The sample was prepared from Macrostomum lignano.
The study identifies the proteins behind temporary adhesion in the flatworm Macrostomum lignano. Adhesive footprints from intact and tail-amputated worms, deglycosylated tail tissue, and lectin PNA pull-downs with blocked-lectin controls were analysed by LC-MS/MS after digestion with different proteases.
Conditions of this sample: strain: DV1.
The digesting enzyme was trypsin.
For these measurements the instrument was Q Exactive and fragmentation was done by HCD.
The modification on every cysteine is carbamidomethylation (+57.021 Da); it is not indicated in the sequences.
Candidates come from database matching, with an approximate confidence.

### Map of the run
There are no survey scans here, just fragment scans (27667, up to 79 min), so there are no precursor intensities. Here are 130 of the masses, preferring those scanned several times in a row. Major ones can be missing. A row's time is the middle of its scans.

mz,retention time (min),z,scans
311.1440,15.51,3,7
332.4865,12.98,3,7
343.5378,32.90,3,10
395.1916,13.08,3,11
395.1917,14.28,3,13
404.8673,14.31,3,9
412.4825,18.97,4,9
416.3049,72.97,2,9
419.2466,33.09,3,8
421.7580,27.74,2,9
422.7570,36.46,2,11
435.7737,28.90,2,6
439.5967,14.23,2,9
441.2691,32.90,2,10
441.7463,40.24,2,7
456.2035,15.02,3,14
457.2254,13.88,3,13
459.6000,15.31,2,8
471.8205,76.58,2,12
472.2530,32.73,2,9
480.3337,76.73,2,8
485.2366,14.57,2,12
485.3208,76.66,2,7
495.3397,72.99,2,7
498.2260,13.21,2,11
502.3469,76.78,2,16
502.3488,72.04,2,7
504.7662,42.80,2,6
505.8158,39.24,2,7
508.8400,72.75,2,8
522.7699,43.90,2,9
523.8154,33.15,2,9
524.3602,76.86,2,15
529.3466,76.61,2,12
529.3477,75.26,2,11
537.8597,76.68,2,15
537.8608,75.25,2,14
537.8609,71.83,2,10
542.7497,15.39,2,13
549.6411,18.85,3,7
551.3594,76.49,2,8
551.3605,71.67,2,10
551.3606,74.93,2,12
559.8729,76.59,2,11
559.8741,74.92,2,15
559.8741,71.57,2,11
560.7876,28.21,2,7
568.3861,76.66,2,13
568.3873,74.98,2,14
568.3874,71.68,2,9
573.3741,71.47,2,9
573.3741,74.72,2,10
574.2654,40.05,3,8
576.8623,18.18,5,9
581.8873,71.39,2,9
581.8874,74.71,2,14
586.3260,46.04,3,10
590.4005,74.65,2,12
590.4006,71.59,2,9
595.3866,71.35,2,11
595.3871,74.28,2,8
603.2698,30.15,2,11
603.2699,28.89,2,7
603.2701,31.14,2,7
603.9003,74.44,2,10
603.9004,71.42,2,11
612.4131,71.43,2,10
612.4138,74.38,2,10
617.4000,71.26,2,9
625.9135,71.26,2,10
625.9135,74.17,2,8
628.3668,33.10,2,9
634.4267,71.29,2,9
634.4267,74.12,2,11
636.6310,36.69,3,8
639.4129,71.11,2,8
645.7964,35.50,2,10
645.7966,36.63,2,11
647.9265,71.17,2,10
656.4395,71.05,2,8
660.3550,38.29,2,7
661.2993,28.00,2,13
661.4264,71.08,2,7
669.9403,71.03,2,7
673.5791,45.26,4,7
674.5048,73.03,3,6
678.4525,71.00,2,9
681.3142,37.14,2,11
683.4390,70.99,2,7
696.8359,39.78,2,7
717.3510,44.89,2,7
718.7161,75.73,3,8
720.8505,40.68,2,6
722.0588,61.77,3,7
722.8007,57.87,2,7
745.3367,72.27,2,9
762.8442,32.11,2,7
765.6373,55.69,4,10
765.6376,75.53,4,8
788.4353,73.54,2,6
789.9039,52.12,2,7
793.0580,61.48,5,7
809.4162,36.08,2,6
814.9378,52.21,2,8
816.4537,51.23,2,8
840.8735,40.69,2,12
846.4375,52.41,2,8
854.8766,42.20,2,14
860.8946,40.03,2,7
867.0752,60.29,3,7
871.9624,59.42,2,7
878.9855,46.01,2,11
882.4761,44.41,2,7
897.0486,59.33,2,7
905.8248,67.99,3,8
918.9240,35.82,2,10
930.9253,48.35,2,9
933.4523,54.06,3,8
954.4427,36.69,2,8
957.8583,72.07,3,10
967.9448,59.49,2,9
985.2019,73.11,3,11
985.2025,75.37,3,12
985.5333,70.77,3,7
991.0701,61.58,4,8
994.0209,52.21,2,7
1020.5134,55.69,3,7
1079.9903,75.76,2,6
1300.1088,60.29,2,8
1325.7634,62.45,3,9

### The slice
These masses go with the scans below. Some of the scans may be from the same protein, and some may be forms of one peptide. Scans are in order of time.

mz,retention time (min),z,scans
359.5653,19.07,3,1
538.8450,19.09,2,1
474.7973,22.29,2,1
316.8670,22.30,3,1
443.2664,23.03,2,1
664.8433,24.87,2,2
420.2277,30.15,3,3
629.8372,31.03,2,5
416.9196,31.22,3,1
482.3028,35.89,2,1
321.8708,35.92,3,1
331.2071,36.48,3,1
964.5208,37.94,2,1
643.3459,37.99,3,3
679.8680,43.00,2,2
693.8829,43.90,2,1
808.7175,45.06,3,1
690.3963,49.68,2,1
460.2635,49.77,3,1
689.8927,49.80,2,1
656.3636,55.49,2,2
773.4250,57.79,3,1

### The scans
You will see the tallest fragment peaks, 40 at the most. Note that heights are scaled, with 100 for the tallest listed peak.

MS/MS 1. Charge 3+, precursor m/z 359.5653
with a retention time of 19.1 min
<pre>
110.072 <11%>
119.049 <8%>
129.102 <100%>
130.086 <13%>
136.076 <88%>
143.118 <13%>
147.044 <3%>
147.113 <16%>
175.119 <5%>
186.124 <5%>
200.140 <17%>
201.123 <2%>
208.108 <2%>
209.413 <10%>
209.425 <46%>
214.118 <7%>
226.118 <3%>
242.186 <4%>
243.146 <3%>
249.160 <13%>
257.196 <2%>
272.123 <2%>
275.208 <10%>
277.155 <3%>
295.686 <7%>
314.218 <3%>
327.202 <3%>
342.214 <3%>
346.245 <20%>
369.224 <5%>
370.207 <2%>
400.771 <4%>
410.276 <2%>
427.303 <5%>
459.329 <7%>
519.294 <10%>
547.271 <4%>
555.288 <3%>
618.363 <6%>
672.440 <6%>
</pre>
Peptide call: YLKNVIAKK [0.99]
From: a variant or close relative of Large ribosomal subunit protein uL22 (BOX15_Mlig017908g1, A0A267DDW6)
Identified fragments:
y1-H2O: 129.102
y1-NH3: 130.086
Y immonium: 136.076
y1: 147.113
NV-CO internal: 186.124
AK internal: 200.140
NV internal: 214.118
LK internal: 242.186
KN internal: 243.146
a2: 249.160
y2-H2O: 257.196
y2: 275.208
b2: 277.155
NVI internal: 327.202
KNV internal: 342.214
y3: 346.245
y7^2: 400.771
y4: 459.329
b4: 519.294
b5: 618.363
y6: 672.440

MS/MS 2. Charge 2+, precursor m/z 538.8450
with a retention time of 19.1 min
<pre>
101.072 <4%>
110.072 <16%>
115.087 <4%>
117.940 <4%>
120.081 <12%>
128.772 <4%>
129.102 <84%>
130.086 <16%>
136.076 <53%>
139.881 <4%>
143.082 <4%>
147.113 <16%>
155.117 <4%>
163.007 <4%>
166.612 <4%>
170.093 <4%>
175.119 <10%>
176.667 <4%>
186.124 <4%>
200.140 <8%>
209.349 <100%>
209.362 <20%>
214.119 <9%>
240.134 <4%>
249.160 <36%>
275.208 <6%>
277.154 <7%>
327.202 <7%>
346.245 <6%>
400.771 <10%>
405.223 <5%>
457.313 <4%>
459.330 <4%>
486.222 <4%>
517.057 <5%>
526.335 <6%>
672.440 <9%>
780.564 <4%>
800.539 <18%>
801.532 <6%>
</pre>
Same neutral mass as scan 1, at another charge and at about the same time. Shared peaks include scan 1's b2, y1, y2, y3, y4, y6 and y7^2.
Peptide call: YLKNVIAKK [0.99]
From: a variant or close relative of Large ribosomal subunit protein uL22 (BOX15_Mlig017908g1, A0A267DDW6)
Identified fragments:
y1-H2O: 129.102
y1-NH3: 130.086
Y immonium: 136.076
y1: 147.113
a2: 249.160
y2: 275.208
b2: 277.154
NVI internal: 327.202
y3: 346.245
y7^2: 400.771
y8^2: 457.313
y4: 459.330
y6: 672.440
y7: 800.539

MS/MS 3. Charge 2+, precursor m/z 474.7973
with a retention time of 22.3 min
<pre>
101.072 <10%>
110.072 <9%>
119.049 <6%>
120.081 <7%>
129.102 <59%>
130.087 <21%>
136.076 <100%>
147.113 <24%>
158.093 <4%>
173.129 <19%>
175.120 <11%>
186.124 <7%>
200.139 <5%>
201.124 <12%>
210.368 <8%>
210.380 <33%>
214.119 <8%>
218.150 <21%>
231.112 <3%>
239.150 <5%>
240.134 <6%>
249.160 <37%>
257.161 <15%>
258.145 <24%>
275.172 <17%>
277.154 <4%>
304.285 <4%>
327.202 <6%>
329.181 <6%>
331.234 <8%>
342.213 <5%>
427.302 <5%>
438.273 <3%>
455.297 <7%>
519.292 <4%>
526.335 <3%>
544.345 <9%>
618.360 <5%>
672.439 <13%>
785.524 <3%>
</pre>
Against scan 1, the neutral mass is about 128.09 Da lighter. Recurring here: that scan's b2, b4, b5 and y1. Moved by the same mass: scan 1's y3 to 218.150 (y2 here), y4 to 331.234 (y3 here), y6 to 544.345 (y5 here).
Peptide call: YLKNVIAK [0.99]
From: a variant or close relative of Large ribosomal subunit protein uL22 (BOX15_Mlig017908g1, A0A267DDW6)
Identified fragments:
y1-H2O: 129.102
y1-NH3: 130.087
Y immonium: 136.076
y1: 147.113
NV-CO internal: 186.124
y2-H2O: 200.139
y2-NH3: 201.124
NV internal: 214.119
y2: 218.150
a2: 249.160
b2: 277.154
NVI internal: 327.202
y3: 331.234
KNV internal: 342.213
LKNV internal: 455.297
b4: 519.292
y5: 544.345
b5: 618.360
y6: 672.439
y7: 785.524

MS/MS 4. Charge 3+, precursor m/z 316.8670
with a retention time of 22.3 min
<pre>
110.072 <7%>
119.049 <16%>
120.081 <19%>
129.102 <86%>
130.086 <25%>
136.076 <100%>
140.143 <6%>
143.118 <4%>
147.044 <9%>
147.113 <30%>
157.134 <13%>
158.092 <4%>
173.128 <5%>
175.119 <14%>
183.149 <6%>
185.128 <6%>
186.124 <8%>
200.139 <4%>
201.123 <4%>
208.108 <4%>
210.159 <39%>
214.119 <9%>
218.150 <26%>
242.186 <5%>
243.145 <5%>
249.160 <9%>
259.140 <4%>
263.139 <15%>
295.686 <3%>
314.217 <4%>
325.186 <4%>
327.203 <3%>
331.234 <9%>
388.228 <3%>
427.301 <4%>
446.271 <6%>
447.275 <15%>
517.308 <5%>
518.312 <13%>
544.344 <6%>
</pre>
The same neutral mass as scan 3, at another charge and at about the same time. Shared peaks include that scan's y1, y2, y3 and y5.
Peptide call: YLKNVIAK [0.98]
From: a variant or close relative of Large ribosomal subunit protein uL22 (BOX15_Mlig017908g1, A0A267DDW6)
Identified fragments:
y1-H2O: 129.102
y1-NH3: 130.086
Y immonium: 136.076
y1: 147.113
y2-H2O: 200.139
y2-NH3: 201.123
y2: 218.150
a2: 249.160
b2-H2O: 259.140
NVI internal: 327.203
y3: 331.234
b3-NH3: 388.228
y5: 544.344

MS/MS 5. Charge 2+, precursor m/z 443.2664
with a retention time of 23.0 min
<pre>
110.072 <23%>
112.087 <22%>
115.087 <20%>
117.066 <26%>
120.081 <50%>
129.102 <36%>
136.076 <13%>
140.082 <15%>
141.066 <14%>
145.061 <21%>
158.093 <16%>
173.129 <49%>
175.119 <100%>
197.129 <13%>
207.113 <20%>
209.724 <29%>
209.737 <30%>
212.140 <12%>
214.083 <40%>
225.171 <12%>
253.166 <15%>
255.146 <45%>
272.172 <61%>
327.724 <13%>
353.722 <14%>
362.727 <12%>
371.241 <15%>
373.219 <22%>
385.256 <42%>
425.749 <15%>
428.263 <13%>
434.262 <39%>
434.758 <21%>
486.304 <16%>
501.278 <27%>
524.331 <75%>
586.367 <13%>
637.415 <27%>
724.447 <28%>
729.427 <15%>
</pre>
Peptide call: GSSIRIPR [0.85]
From: Glutamine synthetase (A0A1I8GI57)
Identified fragments:
R-NH3 immonium: 112.087
a2: 117.066
b2: 145.061
y1-NH3: 158.093
y1: 175.119
b3-H2O: 214.083
y2-NH3: 255.146
y2: 272.172
y5^2: 327.724
y6-NH3^2: 362.727
y6^2: 371.241
y3: 385.256
p-H2O^2: 434.262
p-NH3^2: 434.758
b5: 501.278
y4-NH3: 524.331
y5-NH3: 637.415
y6-NH3: 724.447

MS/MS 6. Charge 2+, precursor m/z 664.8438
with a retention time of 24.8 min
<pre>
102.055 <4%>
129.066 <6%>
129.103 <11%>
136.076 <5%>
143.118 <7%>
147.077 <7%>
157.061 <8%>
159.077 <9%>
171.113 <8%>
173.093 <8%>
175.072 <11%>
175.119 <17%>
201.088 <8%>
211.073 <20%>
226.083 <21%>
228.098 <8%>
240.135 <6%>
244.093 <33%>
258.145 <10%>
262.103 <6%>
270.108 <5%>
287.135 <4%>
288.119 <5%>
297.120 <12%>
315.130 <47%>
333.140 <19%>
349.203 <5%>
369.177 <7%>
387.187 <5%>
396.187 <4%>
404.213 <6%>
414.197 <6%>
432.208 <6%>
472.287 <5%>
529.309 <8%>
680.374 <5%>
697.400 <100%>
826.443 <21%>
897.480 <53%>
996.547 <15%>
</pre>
Peptide call: SSSAVAEPAGPSIR [0.99]
From: Uncharacterized protein (BOX15_Mlig019532g2, A0A267EVH3)
Identified fragments:
E immonium: 102.055
AG internal: 129.066
AV-CO internal: 143.118
a2: 147.077
b2-H2O: 157.061
SA internal: 159.077
AV internal: 171.113
AE-CO internal: 173.093
b2: 175.072
y1: 175.119
AE internal: 201.088
SAV-H2O internal: 240.135
b3-H2O: 244.093
SAV internal: 258.145
b3: 262.103
b4-H2O: 315.130
b4: 333.140
y7^2: 349.203
AEPA internal: 369.177
a5: 404.213
b5-H2O: 414.197
b5: 432.208
y4: 472.287
y5: 529.309
y7-NH3: 680.374
y7: 697.400
y8: 826.443
y9: 897.480
y10: 996.547

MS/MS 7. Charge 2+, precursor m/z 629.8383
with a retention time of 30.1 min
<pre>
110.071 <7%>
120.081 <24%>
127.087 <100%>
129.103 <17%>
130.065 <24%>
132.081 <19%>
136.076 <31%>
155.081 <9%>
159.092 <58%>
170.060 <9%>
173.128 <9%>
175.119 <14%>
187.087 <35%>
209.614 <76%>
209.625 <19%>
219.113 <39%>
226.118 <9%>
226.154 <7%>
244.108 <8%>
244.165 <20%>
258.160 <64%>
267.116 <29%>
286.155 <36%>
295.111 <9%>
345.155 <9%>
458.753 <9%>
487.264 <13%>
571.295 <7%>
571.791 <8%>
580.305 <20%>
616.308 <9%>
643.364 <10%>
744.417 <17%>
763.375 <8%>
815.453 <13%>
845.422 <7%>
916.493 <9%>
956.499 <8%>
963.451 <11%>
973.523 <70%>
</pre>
Peptide call: VWGTATGRWPK [0.99]
From: Large ribosomal subunit protein uL22 (BOX15_Mlig017908g1, A0A267DDW6)
Identified fragments:
y1-H2O: 129.103
W immonium: 159.092
y2-H2O: 226.154
WG internal: 244.108
y2: 244.165
a2: 258.160
b2: 286.155
WGT internal: 345.155
y8^2: 458.753
y9^2: 487.264
y10-H2O^2: 571.295
y10-NH3^2: 571.791
y10^2: 580.305
b6: 616.308
y5: 643.364
y6: 744.417
y7: 815.453
y8: 916.493
y9-NH3: 956.499
y9: 973.523

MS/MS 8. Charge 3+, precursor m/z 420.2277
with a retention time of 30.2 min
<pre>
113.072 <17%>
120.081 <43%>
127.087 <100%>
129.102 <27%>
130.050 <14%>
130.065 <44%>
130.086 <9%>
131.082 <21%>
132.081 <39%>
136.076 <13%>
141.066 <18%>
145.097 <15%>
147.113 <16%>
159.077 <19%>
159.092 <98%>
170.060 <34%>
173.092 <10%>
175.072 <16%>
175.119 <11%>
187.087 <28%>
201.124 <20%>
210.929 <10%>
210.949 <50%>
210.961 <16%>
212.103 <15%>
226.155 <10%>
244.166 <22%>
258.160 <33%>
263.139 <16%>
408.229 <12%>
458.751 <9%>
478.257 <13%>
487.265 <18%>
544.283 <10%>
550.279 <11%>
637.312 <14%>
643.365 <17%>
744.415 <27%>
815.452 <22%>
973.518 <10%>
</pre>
Same neutral mass as scan 7, in a different charge state and at about the same time. Shared peaks include scan 7's y2, y5, y6, y7, y8^2, y9 and y9^2.
Peptide call: VWGTATGRWPK [0.98]
From: Large ribosomal subunit protein uL22 (BOX15_Mlig017908g1, A0A267DDW6)
Identified fragments:
y1-H2O: 129.102
y1-NH3: 130.086
y1: 147.113
W immonium: 159.092
y2-H2O: 226.155
y2: 244.166
a2: 258.160
y7^2: 408.229
y8^2: 458.751
y9-H2O^2: 478.257
y9^2: 487.265
y5: 643.365
y6: 744.415
y7: 815.452
y9: 973.518

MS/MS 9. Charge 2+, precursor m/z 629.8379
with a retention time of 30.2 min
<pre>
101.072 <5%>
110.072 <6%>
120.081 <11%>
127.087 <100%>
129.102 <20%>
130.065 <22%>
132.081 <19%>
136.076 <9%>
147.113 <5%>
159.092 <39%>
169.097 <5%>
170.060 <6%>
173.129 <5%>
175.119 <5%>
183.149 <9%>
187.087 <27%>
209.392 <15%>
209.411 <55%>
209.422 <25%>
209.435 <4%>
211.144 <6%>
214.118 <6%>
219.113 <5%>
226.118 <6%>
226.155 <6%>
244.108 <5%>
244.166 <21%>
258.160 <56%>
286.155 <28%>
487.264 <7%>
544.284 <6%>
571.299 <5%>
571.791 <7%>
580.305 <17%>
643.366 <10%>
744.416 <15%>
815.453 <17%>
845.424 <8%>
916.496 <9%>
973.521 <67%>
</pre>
The same neutral mass as scan 8, at another charge and at about the same time. The peaks in common include that scan's y1, y2, y5, y6, y7, y9 and y9^2.
Peptide call: VWGTATGRWPK [0.99]
From: Large ribosomal subunit protein uL22 (BOX15_Mlig017908g1, A0A267DDW6)
Identified fragments:
y1-H2O: 129.102
y1: 147.113
W immonium: 159.092
y2-H2O: 226.155
WG internal: 244.108
y2: 244.166
a2: 258.160
b2: 286.155
y9^2: 487.264
y10-H2O^2: 571.299
y10-NH3^2: 571.791
y10^2: 580.305
y5: 643.366
y6: 744.416
y7: 815.453
y8: 916.496
y9: 973.521

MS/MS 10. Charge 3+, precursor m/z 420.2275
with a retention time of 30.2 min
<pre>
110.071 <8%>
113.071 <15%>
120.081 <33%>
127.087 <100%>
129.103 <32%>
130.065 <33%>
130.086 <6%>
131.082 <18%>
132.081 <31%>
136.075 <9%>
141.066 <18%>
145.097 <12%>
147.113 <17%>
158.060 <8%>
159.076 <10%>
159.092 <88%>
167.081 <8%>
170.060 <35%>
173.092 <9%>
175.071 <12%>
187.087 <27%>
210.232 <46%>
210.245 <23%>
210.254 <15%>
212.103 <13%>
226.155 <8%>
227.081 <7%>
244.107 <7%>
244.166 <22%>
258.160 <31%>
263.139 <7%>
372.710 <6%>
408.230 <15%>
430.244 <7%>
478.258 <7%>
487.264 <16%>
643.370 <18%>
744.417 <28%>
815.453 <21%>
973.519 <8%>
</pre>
Same neutral mass as scan 9, in a different charge state and at about the same time. Shared peaks include scan 9's y1, y2, y5, y6, y7, y9 and y9^2.
Peptide call: VWGTATGRWPK [0.98]
From: Large ribosomal subunit protein uL22 (BOX15_Mlig017908g1, A0A267DDW6)
Identified fragments:
y1-H2O: 129.103
y1-NH3: 130.086
y1: 147.113
W immonium: 159.092
y2-H2O: 226.155
y2: 244.166
a2: 258.160
y6^2: 372.710
y7^2: 408.230
y3: 430.244
y9-H2O^2: 478.258
y9^2: 487.264
y5: 643.370
y6: 744.417
y7: 815.453
y9: 973.519

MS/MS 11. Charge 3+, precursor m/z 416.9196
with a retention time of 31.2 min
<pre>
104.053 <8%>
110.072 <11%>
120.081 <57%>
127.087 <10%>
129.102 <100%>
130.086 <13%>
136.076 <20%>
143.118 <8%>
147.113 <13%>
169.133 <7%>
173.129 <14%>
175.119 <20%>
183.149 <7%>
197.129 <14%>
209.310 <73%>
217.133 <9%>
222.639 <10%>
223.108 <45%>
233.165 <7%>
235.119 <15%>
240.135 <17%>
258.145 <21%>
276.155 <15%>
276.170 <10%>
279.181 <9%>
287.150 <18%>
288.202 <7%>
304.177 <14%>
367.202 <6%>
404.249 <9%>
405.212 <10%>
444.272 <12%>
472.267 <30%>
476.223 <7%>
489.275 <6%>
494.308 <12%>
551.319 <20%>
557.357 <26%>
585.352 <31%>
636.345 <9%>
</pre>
Peptide call: FRPALIFKEK [0.99]
From: Uncharacterized protein (BOX15_Mlig019532g2, A0A267EVH3)
Identified fragments:
F immonium: 120.081
y1-H2O: 129.102
y1-NH3: 130.086
y1: 147.113
y2-H2O: 258.145
y2: 276.155
b2-NH3: 287.150
b2: 304.177
y3: 404.249
FKE internal: 405.212
a4: 444.272
b4: 472.267
y4: 551.319
a5: 557.357
b5: 585.352

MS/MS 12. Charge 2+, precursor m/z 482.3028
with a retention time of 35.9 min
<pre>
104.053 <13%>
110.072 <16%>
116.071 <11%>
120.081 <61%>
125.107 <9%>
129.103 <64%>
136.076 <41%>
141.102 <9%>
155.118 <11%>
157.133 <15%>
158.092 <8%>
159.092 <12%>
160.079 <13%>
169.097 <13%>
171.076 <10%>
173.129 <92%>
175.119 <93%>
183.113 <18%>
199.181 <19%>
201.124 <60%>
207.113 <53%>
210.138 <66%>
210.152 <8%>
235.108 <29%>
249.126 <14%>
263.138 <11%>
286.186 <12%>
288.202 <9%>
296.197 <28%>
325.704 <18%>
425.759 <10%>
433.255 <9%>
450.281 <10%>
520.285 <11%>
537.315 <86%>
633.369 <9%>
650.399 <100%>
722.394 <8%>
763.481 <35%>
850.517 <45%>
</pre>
Peptide call: LSILSFKR [0.99]
From: Uncharacterized protein (BOX15_Mlig019532g2, A0A267EVH3)
Identified fragments:
F immonium: 120.081
y1-NH3: 158.092
a2: 173.129
y1: 175.119
b2-H2O: 183.113
b2: 201.124
SF-CO internal: 207.113
SF internal: 235.108
y2-NH3: 286.186
b3-H2O: 296.197
y5^2: 325.704
y7^2: 425.759
y3-NH3: 433.255
y3: 450.281
y4-NH3: 520.285
y4: 537.315
y5-NH3: 633.369
y5: 650.399
y6: 763.481
y7: 850.517

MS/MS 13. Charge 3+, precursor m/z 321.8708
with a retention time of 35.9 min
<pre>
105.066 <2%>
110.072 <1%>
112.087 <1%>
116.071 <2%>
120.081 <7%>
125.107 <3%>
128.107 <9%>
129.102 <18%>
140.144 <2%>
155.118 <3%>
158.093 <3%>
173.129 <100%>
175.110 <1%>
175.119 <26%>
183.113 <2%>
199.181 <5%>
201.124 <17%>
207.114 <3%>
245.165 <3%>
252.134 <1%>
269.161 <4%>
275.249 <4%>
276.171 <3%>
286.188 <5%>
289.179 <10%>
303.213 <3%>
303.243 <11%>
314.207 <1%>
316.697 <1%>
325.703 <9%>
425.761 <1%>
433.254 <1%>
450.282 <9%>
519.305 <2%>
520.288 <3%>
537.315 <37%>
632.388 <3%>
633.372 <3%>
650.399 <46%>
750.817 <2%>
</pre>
Same neutral mass as scan 12, in a different charge state and at about the same time. Recurring here: scan 12's b2, y1, y3, y4, y5, y5^2 and y7^2.
Peptide call: LSILSFKR [0.99]
From: Uncharacterized protein (BOX15_Mlig019532g2, A0A267EVH3)
Identified fragments:
R-NH3 immonium: 112.087
F immonium: 120.081
y1-NH3: 158.093
a2: 173.129
y1: 175.119
b2-H2O: 183.113
b2: 201.124
y4^2: 269.161
FK internal: 276.171
y2-NH3: 286.188
y2: 303.213
b3: 314.207
y5-H2O^2: 316.697
y5^2: 325.703
y7^2: 425.761
y3-NH3: 433.254
y3: 450.282
y4-H2O: 519.305
y4-NH3: 520.288
y4: 537.315
y5-H2O: 632.388
y5-NH3: 633.372
y5: 650.399

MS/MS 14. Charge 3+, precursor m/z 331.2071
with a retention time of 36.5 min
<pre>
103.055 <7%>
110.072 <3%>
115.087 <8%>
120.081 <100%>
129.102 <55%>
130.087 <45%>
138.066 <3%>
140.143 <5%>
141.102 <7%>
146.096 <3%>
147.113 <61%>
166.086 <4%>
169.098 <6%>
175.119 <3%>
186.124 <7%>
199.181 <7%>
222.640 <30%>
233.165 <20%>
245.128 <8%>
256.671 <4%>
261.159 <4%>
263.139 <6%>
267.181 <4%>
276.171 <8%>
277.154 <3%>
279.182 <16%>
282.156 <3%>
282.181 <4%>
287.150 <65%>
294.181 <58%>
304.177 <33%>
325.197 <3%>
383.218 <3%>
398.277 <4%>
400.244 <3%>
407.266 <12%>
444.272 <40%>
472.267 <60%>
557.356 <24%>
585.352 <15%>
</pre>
Relative to scan 11, the neutral mass is about 257.14 Da lighter. The peaks in common include that scan's b2, b4, b5 and y1. Moved by the same mass: scan 11's y4 to 294.181 (y2 here).
Peptide call: FRPALIFK [0.99]
From: Uncharacterized protein (BOX15_Mlig019532g2, A0A267EVH3)
Identified fragments:
F immonium: 120.081
y1-H2O: 129.102
y1-NH3: 130.087
PA-CO internal: 141.102
y1: 147.113
PA internal: 169.098
IF-CO internal: 233.165
IF internal: 261.159
y2-H2O: 276.171
y2-NH3: 277.154
PAL internal: 282.181
b2-NH3: 287.150
y2: 294.181
b2: 304.177
RPA internal: 325.197
b3-H2O: 383.218
y3: 407.266
a4: 444.272
b4: 472.267
a5: 557.356
b5: 585.352

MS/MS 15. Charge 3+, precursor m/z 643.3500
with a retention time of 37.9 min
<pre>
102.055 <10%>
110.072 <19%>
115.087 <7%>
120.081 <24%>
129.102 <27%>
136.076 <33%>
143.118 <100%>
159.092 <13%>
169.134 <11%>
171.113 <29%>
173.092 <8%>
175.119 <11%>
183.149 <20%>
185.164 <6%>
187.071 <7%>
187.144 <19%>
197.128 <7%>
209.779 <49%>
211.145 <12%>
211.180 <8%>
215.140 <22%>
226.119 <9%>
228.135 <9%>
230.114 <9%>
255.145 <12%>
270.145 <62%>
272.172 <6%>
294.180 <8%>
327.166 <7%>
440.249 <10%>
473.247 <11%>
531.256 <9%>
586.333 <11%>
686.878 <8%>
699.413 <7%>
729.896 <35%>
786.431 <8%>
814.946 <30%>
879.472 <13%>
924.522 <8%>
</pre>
Peptide call: GLEGLSQRYPQLINSPR [0.99]
From: Uncharacterized protein (BOX15_Mlig019532g2, A0A267EVH3)
Identified fragments:
E immonium: 102.055
Y immonium: 136.076
a2: 143.118
b2: 171.113
y1: 175.119
EG internal: 187.071
PQ internal: 226.119
IN internal: 228.135
y2-NH3: 255.145
y2: 272.172
y4: 473.247
y5: 586.333
y6: 699.413
y12^2: 729.896
y13^2: 786.431
y14^2: 814.946
y15^2: 879.472
y8: 924.522

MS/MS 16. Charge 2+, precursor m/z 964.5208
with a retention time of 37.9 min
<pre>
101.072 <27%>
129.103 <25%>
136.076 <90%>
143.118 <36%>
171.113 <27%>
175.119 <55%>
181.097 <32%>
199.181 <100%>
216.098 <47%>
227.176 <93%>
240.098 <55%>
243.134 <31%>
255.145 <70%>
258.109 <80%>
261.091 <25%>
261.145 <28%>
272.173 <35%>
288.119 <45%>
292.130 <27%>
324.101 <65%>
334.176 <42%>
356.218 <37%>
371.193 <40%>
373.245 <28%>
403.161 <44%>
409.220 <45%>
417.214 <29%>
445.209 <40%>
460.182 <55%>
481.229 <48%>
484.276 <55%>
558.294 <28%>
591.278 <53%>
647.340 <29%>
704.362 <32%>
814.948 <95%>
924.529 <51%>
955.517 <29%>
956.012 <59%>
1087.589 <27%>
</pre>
The same neutral mass as scan 15, at another charge and at about the same time. Recurring here: scan 15's b2, y1, y2, y8 and y14^2.
Peptide call: GLEGLSQRYPQLINSPR [0.90]
From: Uncharacterized protein (BOX15_Mlig019532g2, A0A267EVH3)
Identified fragments:
Q immonium: 101.072
Y immonium: 136.076
a2: 143.118
b2: 171.113
y1: 175.119
y2-NH3: 255.145
y2: 272.173
y14^2: 814.948
y8: 924.529
p-H2O^2: 955.517
p-NH3^2: 956.012
y9: 1087.589

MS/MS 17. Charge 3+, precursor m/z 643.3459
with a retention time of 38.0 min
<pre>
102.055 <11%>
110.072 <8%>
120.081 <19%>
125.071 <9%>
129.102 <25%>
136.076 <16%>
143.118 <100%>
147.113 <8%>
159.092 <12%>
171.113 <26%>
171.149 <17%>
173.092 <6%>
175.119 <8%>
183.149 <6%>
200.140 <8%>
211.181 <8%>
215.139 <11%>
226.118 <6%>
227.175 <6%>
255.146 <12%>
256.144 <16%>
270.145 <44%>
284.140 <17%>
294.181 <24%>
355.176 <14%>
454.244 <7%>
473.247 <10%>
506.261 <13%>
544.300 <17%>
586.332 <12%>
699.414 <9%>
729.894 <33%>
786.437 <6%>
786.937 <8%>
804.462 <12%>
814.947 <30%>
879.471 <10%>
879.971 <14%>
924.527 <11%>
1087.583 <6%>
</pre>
Same neutral mass as scan 16, in a different charge state and at about the same time. The peaks in common include scan 16's b2, y1, y8, y9 and y14^2.
Peptide call: GLEGLSQRYPQLINSPR [0.90]
From: Uncharacterized protein (BOX15_Mlig019532g2, A0A267EVH3)
Identified fragments:
E immonium: 102.055
Y immonium: 136.076
a2: 143.118
b2: 171.113
y1: 175.119
PQ internal: 226.118
LI internal: 227.175
y2-NH3: 255.146
y4: 473.247
y9^2: 544.300
y5: 586.332
y6: 699.414
y12^2: 729.894
y13^2: 786.437
y13^2+i: 786.937
y14^2: 814.947
y15^2: 879.471
y15^2+i: 879.971
y8: 924.527
y9: 1087.583

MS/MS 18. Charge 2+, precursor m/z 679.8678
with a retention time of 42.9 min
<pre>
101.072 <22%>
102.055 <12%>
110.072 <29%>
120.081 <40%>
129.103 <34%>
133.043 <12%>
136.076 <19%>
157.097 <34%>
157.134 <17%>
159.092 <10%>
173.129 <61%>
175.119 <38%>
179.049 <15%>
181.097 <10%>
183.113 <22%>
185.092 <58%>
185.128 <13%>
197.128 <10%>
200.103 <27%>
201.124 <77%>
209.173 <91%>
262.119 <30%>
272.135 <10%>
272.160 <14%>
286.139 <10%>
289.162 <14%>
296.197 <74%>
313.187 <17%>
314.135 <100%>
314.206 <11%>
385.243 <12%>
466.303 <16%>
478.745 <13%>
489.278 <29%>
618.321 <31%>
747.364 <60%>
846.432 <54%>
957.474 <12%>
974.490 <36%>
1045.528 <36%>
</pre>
Peptide call: LSLAQVEETVNR [0.99]
From: Uncharacterized protein (BOX15_Mlig019532g2, A0A267EVH3)
Identified fragments:
Q immonium: 101.072
E immonium: 102.055
LA-CO internal: 157.134
a2: 173.129
y1: 175.119
b2-H2O: 183.113
LA internal: 185.128
AQ internal: 200.103
b2: 201.124
y2-NH3: 272.135
SLA internal: 272.160
y2: 289.162
b3-H2O: 296.197
LAQ internal: 313.187
b3: 314.206
b4: 385.243
y8-H2O^2: 478.745
y4: 489.278
y5: 618.321
y6: 747.364
y7: 846.432
y8: 974.490
y9: 1045.528

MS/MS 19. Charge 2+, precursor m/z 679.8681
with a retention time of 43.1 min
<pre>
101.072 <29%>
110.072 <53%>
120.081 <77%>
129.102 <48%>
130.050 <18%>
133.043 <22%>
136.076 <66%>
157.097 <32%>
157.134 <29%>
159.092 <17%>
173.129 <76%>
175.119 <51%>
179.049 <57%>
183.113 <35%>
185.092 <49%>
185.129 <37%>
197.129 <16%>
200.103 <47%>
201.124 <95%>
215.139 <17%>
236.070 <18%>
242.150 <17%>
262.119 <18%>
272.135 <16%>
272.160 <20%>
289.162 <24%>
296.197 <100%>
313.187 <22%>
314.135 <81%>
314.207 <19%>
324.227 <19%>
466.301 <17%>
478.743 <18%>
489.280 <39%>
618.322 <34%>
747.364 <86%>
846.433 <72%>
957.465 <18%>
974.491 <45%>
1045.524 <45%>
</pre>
Same precursor as scan 18 and at about the same time. Recurring here: scan 18's y1, y2, y4, y5, y6, y7, y8 and y9.
Peptide call: LSLAQVEETVNR [0.99]
From: Uncharacterized protein (BOX15_Mlig019532g2, A0A267EVH3)
Identified fragments:
Q immonium: 101.072
LA-CO internal: 157.134
a2: 173.129
y1: 175.119
b2-H2O: 183.113
LA internal: 185.129
AQ internal: 200.103
b2: 201.124
y2-NH3: 272.135
SLA internal: 272.160
y2: 289.162
b3-H2O: 296.197
LAQ internal: 313.187
b3: 314.207
y8-H2O^2: 478.743
y4: 489.280
y5: 618.322
y6: 747.364
y7: 846.433
y8-NH3: 957.465
y8: 974.491
y9: 1045.524

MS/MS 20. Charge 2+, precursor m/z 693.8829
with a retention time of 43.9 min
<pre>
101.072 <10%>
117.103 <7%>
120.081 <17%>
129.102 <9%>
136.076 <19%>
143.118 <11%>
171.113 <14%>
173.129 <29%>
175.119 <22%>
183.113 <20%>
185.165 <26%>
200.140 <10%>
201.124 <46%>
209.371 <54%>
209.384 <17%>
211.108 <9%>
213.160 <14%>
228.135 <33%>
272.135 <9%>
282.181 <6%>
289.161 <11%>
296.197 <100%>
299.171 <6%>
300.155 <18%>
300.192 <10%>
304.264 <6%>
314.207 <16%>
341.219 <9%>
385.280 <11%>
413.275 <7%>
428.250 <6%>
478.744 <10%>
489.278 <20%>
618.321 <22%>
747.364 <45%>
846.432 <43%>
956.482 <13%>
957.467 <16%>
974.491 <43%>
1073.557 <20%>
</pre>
Peptide call: LSLVQVEETVNR [0.99]
From: a variant or close relative of Uncharacterized protein (BOX15_Mlig019532g2, A0A267EVH3)
Identified fragments:
Q immonium: 101.072
a2: 173.129
y1: 175.119
b2-H2O: 183.113
LV-CO internal: 185.165
VQ-CO internal: 200.140
b2: 201.124
LV internal: 213.160
VQ internal: 228.135
y2-NH3: 272.135
SLV-H2O internal: 282.181
y2: 289.161
b3-H2O: 296.197
SLV internal: 300.192
b3: 314.207
LVQ internal: 341.219
a4: 385.280
b4: 413.275
SLVQ internal: 428.250
y8-H2O^2: 478.744
y4: 489.278
y5: 618.321
y6: 747.364
y7: 846.432
y8-H2O: 956.482
y8-NH3: 957.467
y8: 974.491
y9: 1073.557

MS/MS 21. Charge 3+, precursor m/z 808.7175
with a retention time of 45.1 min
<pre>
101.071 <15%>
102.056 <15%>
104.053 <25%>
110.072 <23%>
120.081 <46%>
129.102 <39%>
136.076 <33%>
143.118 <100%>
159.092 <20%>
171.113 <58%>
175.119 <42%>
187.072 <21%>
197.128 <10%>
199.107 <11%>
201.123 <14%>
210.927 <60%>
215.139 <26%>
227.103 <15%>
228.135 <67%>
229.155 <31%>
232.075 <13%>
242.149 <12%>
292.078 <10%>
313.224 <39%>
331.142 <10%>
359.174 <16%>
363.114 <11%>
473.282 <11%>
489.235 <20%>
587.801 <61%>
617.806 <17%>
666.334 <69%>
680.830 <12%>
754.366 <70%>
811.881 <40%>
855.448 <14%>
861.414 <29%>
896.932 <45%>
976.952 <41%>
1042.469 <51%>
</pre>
Peptide call: GLGIMCAVDFADTNSRNEAVQR [0.99]
From: Uncharacterized protein (BOX15_Mlig019532g2, A0A267EVH3)
Identified fragments:
Q immonium: 101.071
E immonium: 102.056
M immonium: 104.053
F immonium: 120.081
a2: 143.118
b2: 171.113
y1: 175.119
AD internal: 187.072
b3: 228.135
CA internal: 232.075
MC internal: 292.078
CAV internal: 331.142
MCA internal: 363.114
y4: 473.282
y10^2: 587.801
y12^2: 680.830
y13^2: 754.366
y14^2: 811.881
y7-NH3: 855.448
y15^2: 861.414
y16^2: 896.932
y17^2: 976.952
y18^2: 1042.469

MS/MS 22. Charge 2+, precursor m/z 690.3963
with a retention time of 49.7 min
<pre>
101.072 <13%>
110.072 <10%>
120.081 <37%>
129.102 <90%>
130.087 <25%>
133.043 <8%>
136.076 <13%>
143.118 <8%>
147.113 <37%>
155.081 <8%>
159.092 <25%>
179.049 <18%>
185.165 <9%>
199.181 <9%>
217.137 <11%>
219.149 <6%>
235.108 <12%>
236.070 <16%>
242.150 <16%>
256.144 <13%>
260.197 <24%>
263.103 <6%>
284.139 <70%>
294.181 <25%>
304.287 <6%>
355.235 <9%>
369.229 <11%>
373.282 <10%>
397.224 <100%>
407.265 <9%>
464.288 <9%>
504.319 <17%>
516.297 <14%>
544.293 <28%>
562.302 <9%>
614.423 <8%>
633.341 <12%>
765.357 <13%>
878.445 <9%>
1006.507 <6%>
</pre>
Peptide call: KSCEFLLQLLK with an M+1 precursor [0.99]
From: Large ribosomal subunit protein uL22 (BOX15_Mlig017908g1, A0A267DDW6)
Identified fragments:
Q immonium: 101.072
F immonium: 120.081
y1-H2O: 129.102
y1-NH3: 130.087
C(cam) immonium: 133.043
y1: 147.113
y2: 260.197
LLQ internal: 355.235
y3: 373.282
y5: 614.423
b6: 765.357
b7: 878.445
b8: 1006.507

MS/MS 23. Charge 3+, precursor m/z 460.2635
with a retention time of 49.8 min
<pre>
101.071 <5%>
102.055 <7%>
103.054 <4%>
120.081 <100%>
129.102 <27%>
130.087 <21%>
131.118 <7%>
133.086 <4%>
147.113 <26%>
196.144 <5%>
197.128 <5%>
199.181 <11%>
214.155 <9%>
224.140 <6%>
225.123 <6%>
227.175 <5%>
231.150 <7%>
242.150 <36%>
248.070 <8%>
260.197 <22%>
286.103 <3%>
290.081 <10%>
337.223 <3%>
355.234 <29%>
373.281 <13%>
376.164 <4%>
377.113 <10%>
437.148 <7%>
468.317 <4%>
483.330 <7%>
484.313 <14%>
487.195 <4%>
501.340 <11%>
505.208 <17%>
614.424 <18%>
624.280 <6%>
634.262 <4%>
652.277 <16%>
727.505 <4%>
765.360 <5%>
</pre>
Peptide call: KSCEFLLQLLK [0.99]
From: Large ribosomal subunit protein uL22 (BOX15_Mlig017908g1, A0A267DDW6)
Identified fragments:
Q immonium: 101.071
E immonium: 102.055
F immonium: 120.081
y1-H2O: 129.102
y1-NH3: 130.087
y1: 147.113
LL-CO internal: 199.181
LQ-CO internal: 214.155
LL internal: 227.175
LQ internal: 242.150
SC internal: 248.070
y2: 260.197
CE internal: 290.081
LLQ internal: 355.234
y3: 373.281
b3: 376.164
SCE internal: 377.113
CEF internal: 437.148
LLQL internal: 468.317
y4-H2O: 483.330
y4-NH3: 484.313
b4-H2O: 487.195
y4: 501.340
b4: 505.208
y5: 614.424
a5: 624.280
b5-H2O: 634.262
b5: 652.277
y6: 727.505
b6: 765.360

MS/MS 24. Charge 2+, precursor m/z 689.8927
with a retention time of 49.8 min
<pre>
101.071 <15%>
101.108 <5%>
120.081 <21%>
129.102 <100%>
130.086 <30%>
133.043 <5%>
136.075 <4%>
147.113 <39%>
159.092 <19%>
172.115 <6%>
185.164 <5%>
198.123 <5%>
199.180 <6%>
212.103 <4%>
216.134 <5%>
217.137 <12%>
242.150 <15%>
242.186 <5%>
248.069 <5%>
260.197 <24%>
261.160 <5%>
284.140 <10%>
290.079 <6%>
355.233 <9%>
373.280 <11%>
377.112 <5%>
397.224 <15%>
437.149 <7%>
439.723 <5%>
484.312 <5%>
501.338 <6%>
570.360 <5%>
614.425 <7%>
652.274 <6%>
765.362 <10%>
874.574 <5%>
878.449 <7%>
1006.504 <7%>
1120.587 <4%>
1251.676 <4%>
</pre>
Same neutral mass as scan 23, at another charge and at about the same time. Shared peaks include scan 23's b5, b6, y1, y2, y3, y4 and y5.
Peptide call: KSCEFLLQLLK [0.99]
From: Large ribosomal subunit protein uL22 (BOX15_Mlig017908g1, A0A267DDW6)
Identified fragments:
Q immonium: 101.071
a1: 101.108
F immonium: 120.081
y1-H2O: 129.102
y1-NH3: 130.086
C(cam) immonium: 133.043
y1: 147.113
b2-H2O: 198.123
b2: 216.134
LQ internal: 242.150
y2-H2O: 242.186
SC internal: 248.069
y2: 260.197
FL internal: 261.160
CE internal: 290.079
LLQ internal: 355.233
y3: 373.280
SCE internal: 377.112
CEF internal: 437.149
b7^2: 439.723
y4-NH3: 484.312
y4: 501.338
y5: 614.425
b5: 652.274
b6: 765.362
y7: 874.574
b7: 878.449
b8: 1006.504

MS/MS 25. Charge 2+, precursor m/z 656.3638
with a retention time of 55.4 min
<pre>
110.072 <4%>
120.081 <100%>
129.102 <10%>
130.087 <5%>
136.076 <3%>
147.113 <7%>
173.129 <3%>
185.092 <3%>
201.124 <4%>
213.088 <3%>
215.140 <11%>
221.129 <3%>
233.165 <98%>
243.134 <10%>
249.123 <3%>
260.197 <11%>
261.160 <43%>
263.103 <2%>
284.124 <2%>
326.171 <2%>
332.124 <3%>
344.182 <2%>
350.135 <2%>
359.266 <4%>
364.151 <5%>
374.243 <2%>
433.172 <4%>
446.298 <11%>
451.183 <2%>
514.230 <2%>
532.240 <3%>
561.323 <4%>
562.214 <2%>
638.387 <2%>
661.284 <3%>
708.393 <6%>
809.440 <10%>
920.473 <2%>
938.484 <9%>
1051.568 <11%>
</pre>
Peptide call: LFLETFDSVLK [0.99]
From: Uncharacterized protein (BOX15_Mlig019532g2, A0A267EVH3)
Identified fragments:
F immonium: 120.081
y1-H2O: 129.102
y1-NH3: 130.087
y1: 147.113
LE-CO internal: 215.140
TF-CO internal: 221.129
a2: 233.165
LE internal: 243.134
TF internal: 249.123
y2: 260.197
b2: 261.160
FD internal: 263.103
LET-H2O internal: 326.171
FDS-H2O internal: 332.124
LET internal: 344.182
FDS internal: 350.135
y3: 359.266
TFD internal: 364.151
b3: 374.243
y4: 446.298
TFDS internal: 451.183
y5: 561.323
y6: 708.393
y7: 809.440
y8-H2O: 920.473
y8: 938.484
y9: 1051.568

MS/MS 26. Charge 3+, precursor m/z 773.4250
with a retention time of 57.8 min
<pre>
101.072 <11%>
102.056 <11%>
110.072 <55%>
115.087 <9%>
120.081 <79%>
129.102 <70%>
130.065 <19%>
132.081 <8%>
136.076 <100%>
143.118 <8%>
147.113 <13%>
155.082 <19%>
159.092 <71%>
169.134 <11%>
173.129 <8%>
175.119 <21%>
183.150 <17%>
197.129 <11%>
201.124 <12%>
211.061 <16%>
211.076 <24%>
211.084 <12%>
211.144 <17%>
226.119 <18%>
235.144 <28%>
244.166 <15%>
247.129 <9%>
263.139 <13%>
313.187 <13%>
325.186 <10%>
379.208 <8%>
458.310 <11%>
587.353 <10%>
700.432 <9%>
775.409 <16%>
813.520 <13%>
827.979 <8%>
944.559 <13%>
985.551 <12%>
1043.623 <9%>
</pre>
Peptide call: VYNTWLGEPSKVMLLEAVIR [0.90]
From: Uncharacterized protein (BOX15_Mlig019532g2, A0A267EVH3)
Identified fragments:
E immonium: 102.056
Y immonium: 136.076
W immonium: 159.092
y1: 175.119
a2: 235.144
b2: 263.139
PSK internal: 313.187
y4: 458.310
y5: 587.353
y6: 700.432
y7: 813.520
y15^2: 827.979
y8: 944.559
y9: 1043.623

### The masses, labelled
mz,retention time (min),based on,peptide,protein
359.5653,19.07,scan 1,YLKNVIAKK,a variant or close relative of Large ribosomal subunit protein uL22 (A0A267DDW6)
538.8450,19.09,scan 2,YLKNVIAKK,a variant or close relative of Large ribosomal subunit protein uL22 (A0A267DDW6)
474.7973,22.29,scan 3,YLKNVIAK,a variant or close relative of Large ribosomal subunit protein uL22 (A0A267DDW6)
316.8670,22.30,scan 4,YLKNVIAK,a variant or close relative of Large ribosomal subunit protein uL22 (A0A267DDW6)
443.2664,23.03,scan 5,GSSIRIPR,Glutamine synthetase (A0A1I8GI57)
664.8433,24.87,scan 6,SSSAVAEPAGPSIR,Uncharacterized protein (A0A267EVH3)
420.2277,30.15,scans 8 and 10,VWGTATGRWPK,Large ribosomal subunit protein uL22 (A0A267DDW6)
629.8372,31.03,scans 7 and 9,VWGTATGRWPK,Large ribosomal subunit protein uL22 (A0A267DDW6)
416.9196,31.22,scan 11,FRPALIFKEK,Uncharacterized protein (A0A267EVH3)
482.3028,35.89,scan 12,LSILSFKR,Uncharacterized protein (A0A267EVH3)
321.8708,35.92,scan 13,LSILSFKR,Uncharacterized protein (A0A267EVH3)
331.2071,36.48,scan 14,FRPALIFK,Uncharacterized protein (A0A267EVH3)
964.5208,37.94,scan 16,GLEGLSQRYPQLINSPR,Uncharacterized protein (A0A267EVH3)
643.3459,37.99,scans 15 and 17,GLEGLSQRYPQLINSPR,Uncharacterized protein (A0A267EVH3)
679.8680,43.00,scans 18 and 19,LSLAQVEETVNR,Uncharacterized protein (A0A267EVH3)
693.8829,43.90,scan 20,LSLVQVEETVNR,a variant or close relative of Uncharacterized protein (A0A267EVH3)
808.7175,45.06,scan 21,GLGIMCAVDFADTNSRNEAVQR,Uncharacterized protein (A0A267EVH3)
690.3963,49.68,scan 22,KSCEFLLQLLK with an M+1 precursor,Large ribosomal subunit protein uL22 (A0A267DDW6)
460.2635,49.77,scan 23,KSCEFLLQLLK,Large ribosomal subunit protein uL22 (A0A267DDW6)
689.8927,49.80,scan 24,KSCEFLLQLLK,Large ribosomal subunit protein uL22 (A0A267DDW6)
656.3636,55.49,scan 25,LFLETFDSVLK,Uncharacterized protein (A0A267EVH3)
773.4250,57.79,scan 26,VYNTWLGEPSKVMLLEAVIR,Uncharacterized protein (A0A267EVH3)

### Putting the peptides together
- Scans 1, 2, 3, 4, 7, 8, 9, 10, 22, 23 and 24: 4 peptides of Large ribosomal subunit protein uL22 (BOX15_Mlig017908g1, A0A267DDW6) or of its close relatives.
- Scans 6, 11, 12, 13, 14, 15, 16, 17, 18, 19, 20, 21, 25 and 26: 10 peptides of Uncharacterized protein (BOX15_Mlig019532g2, A0A267EVH3) or of its close relatives.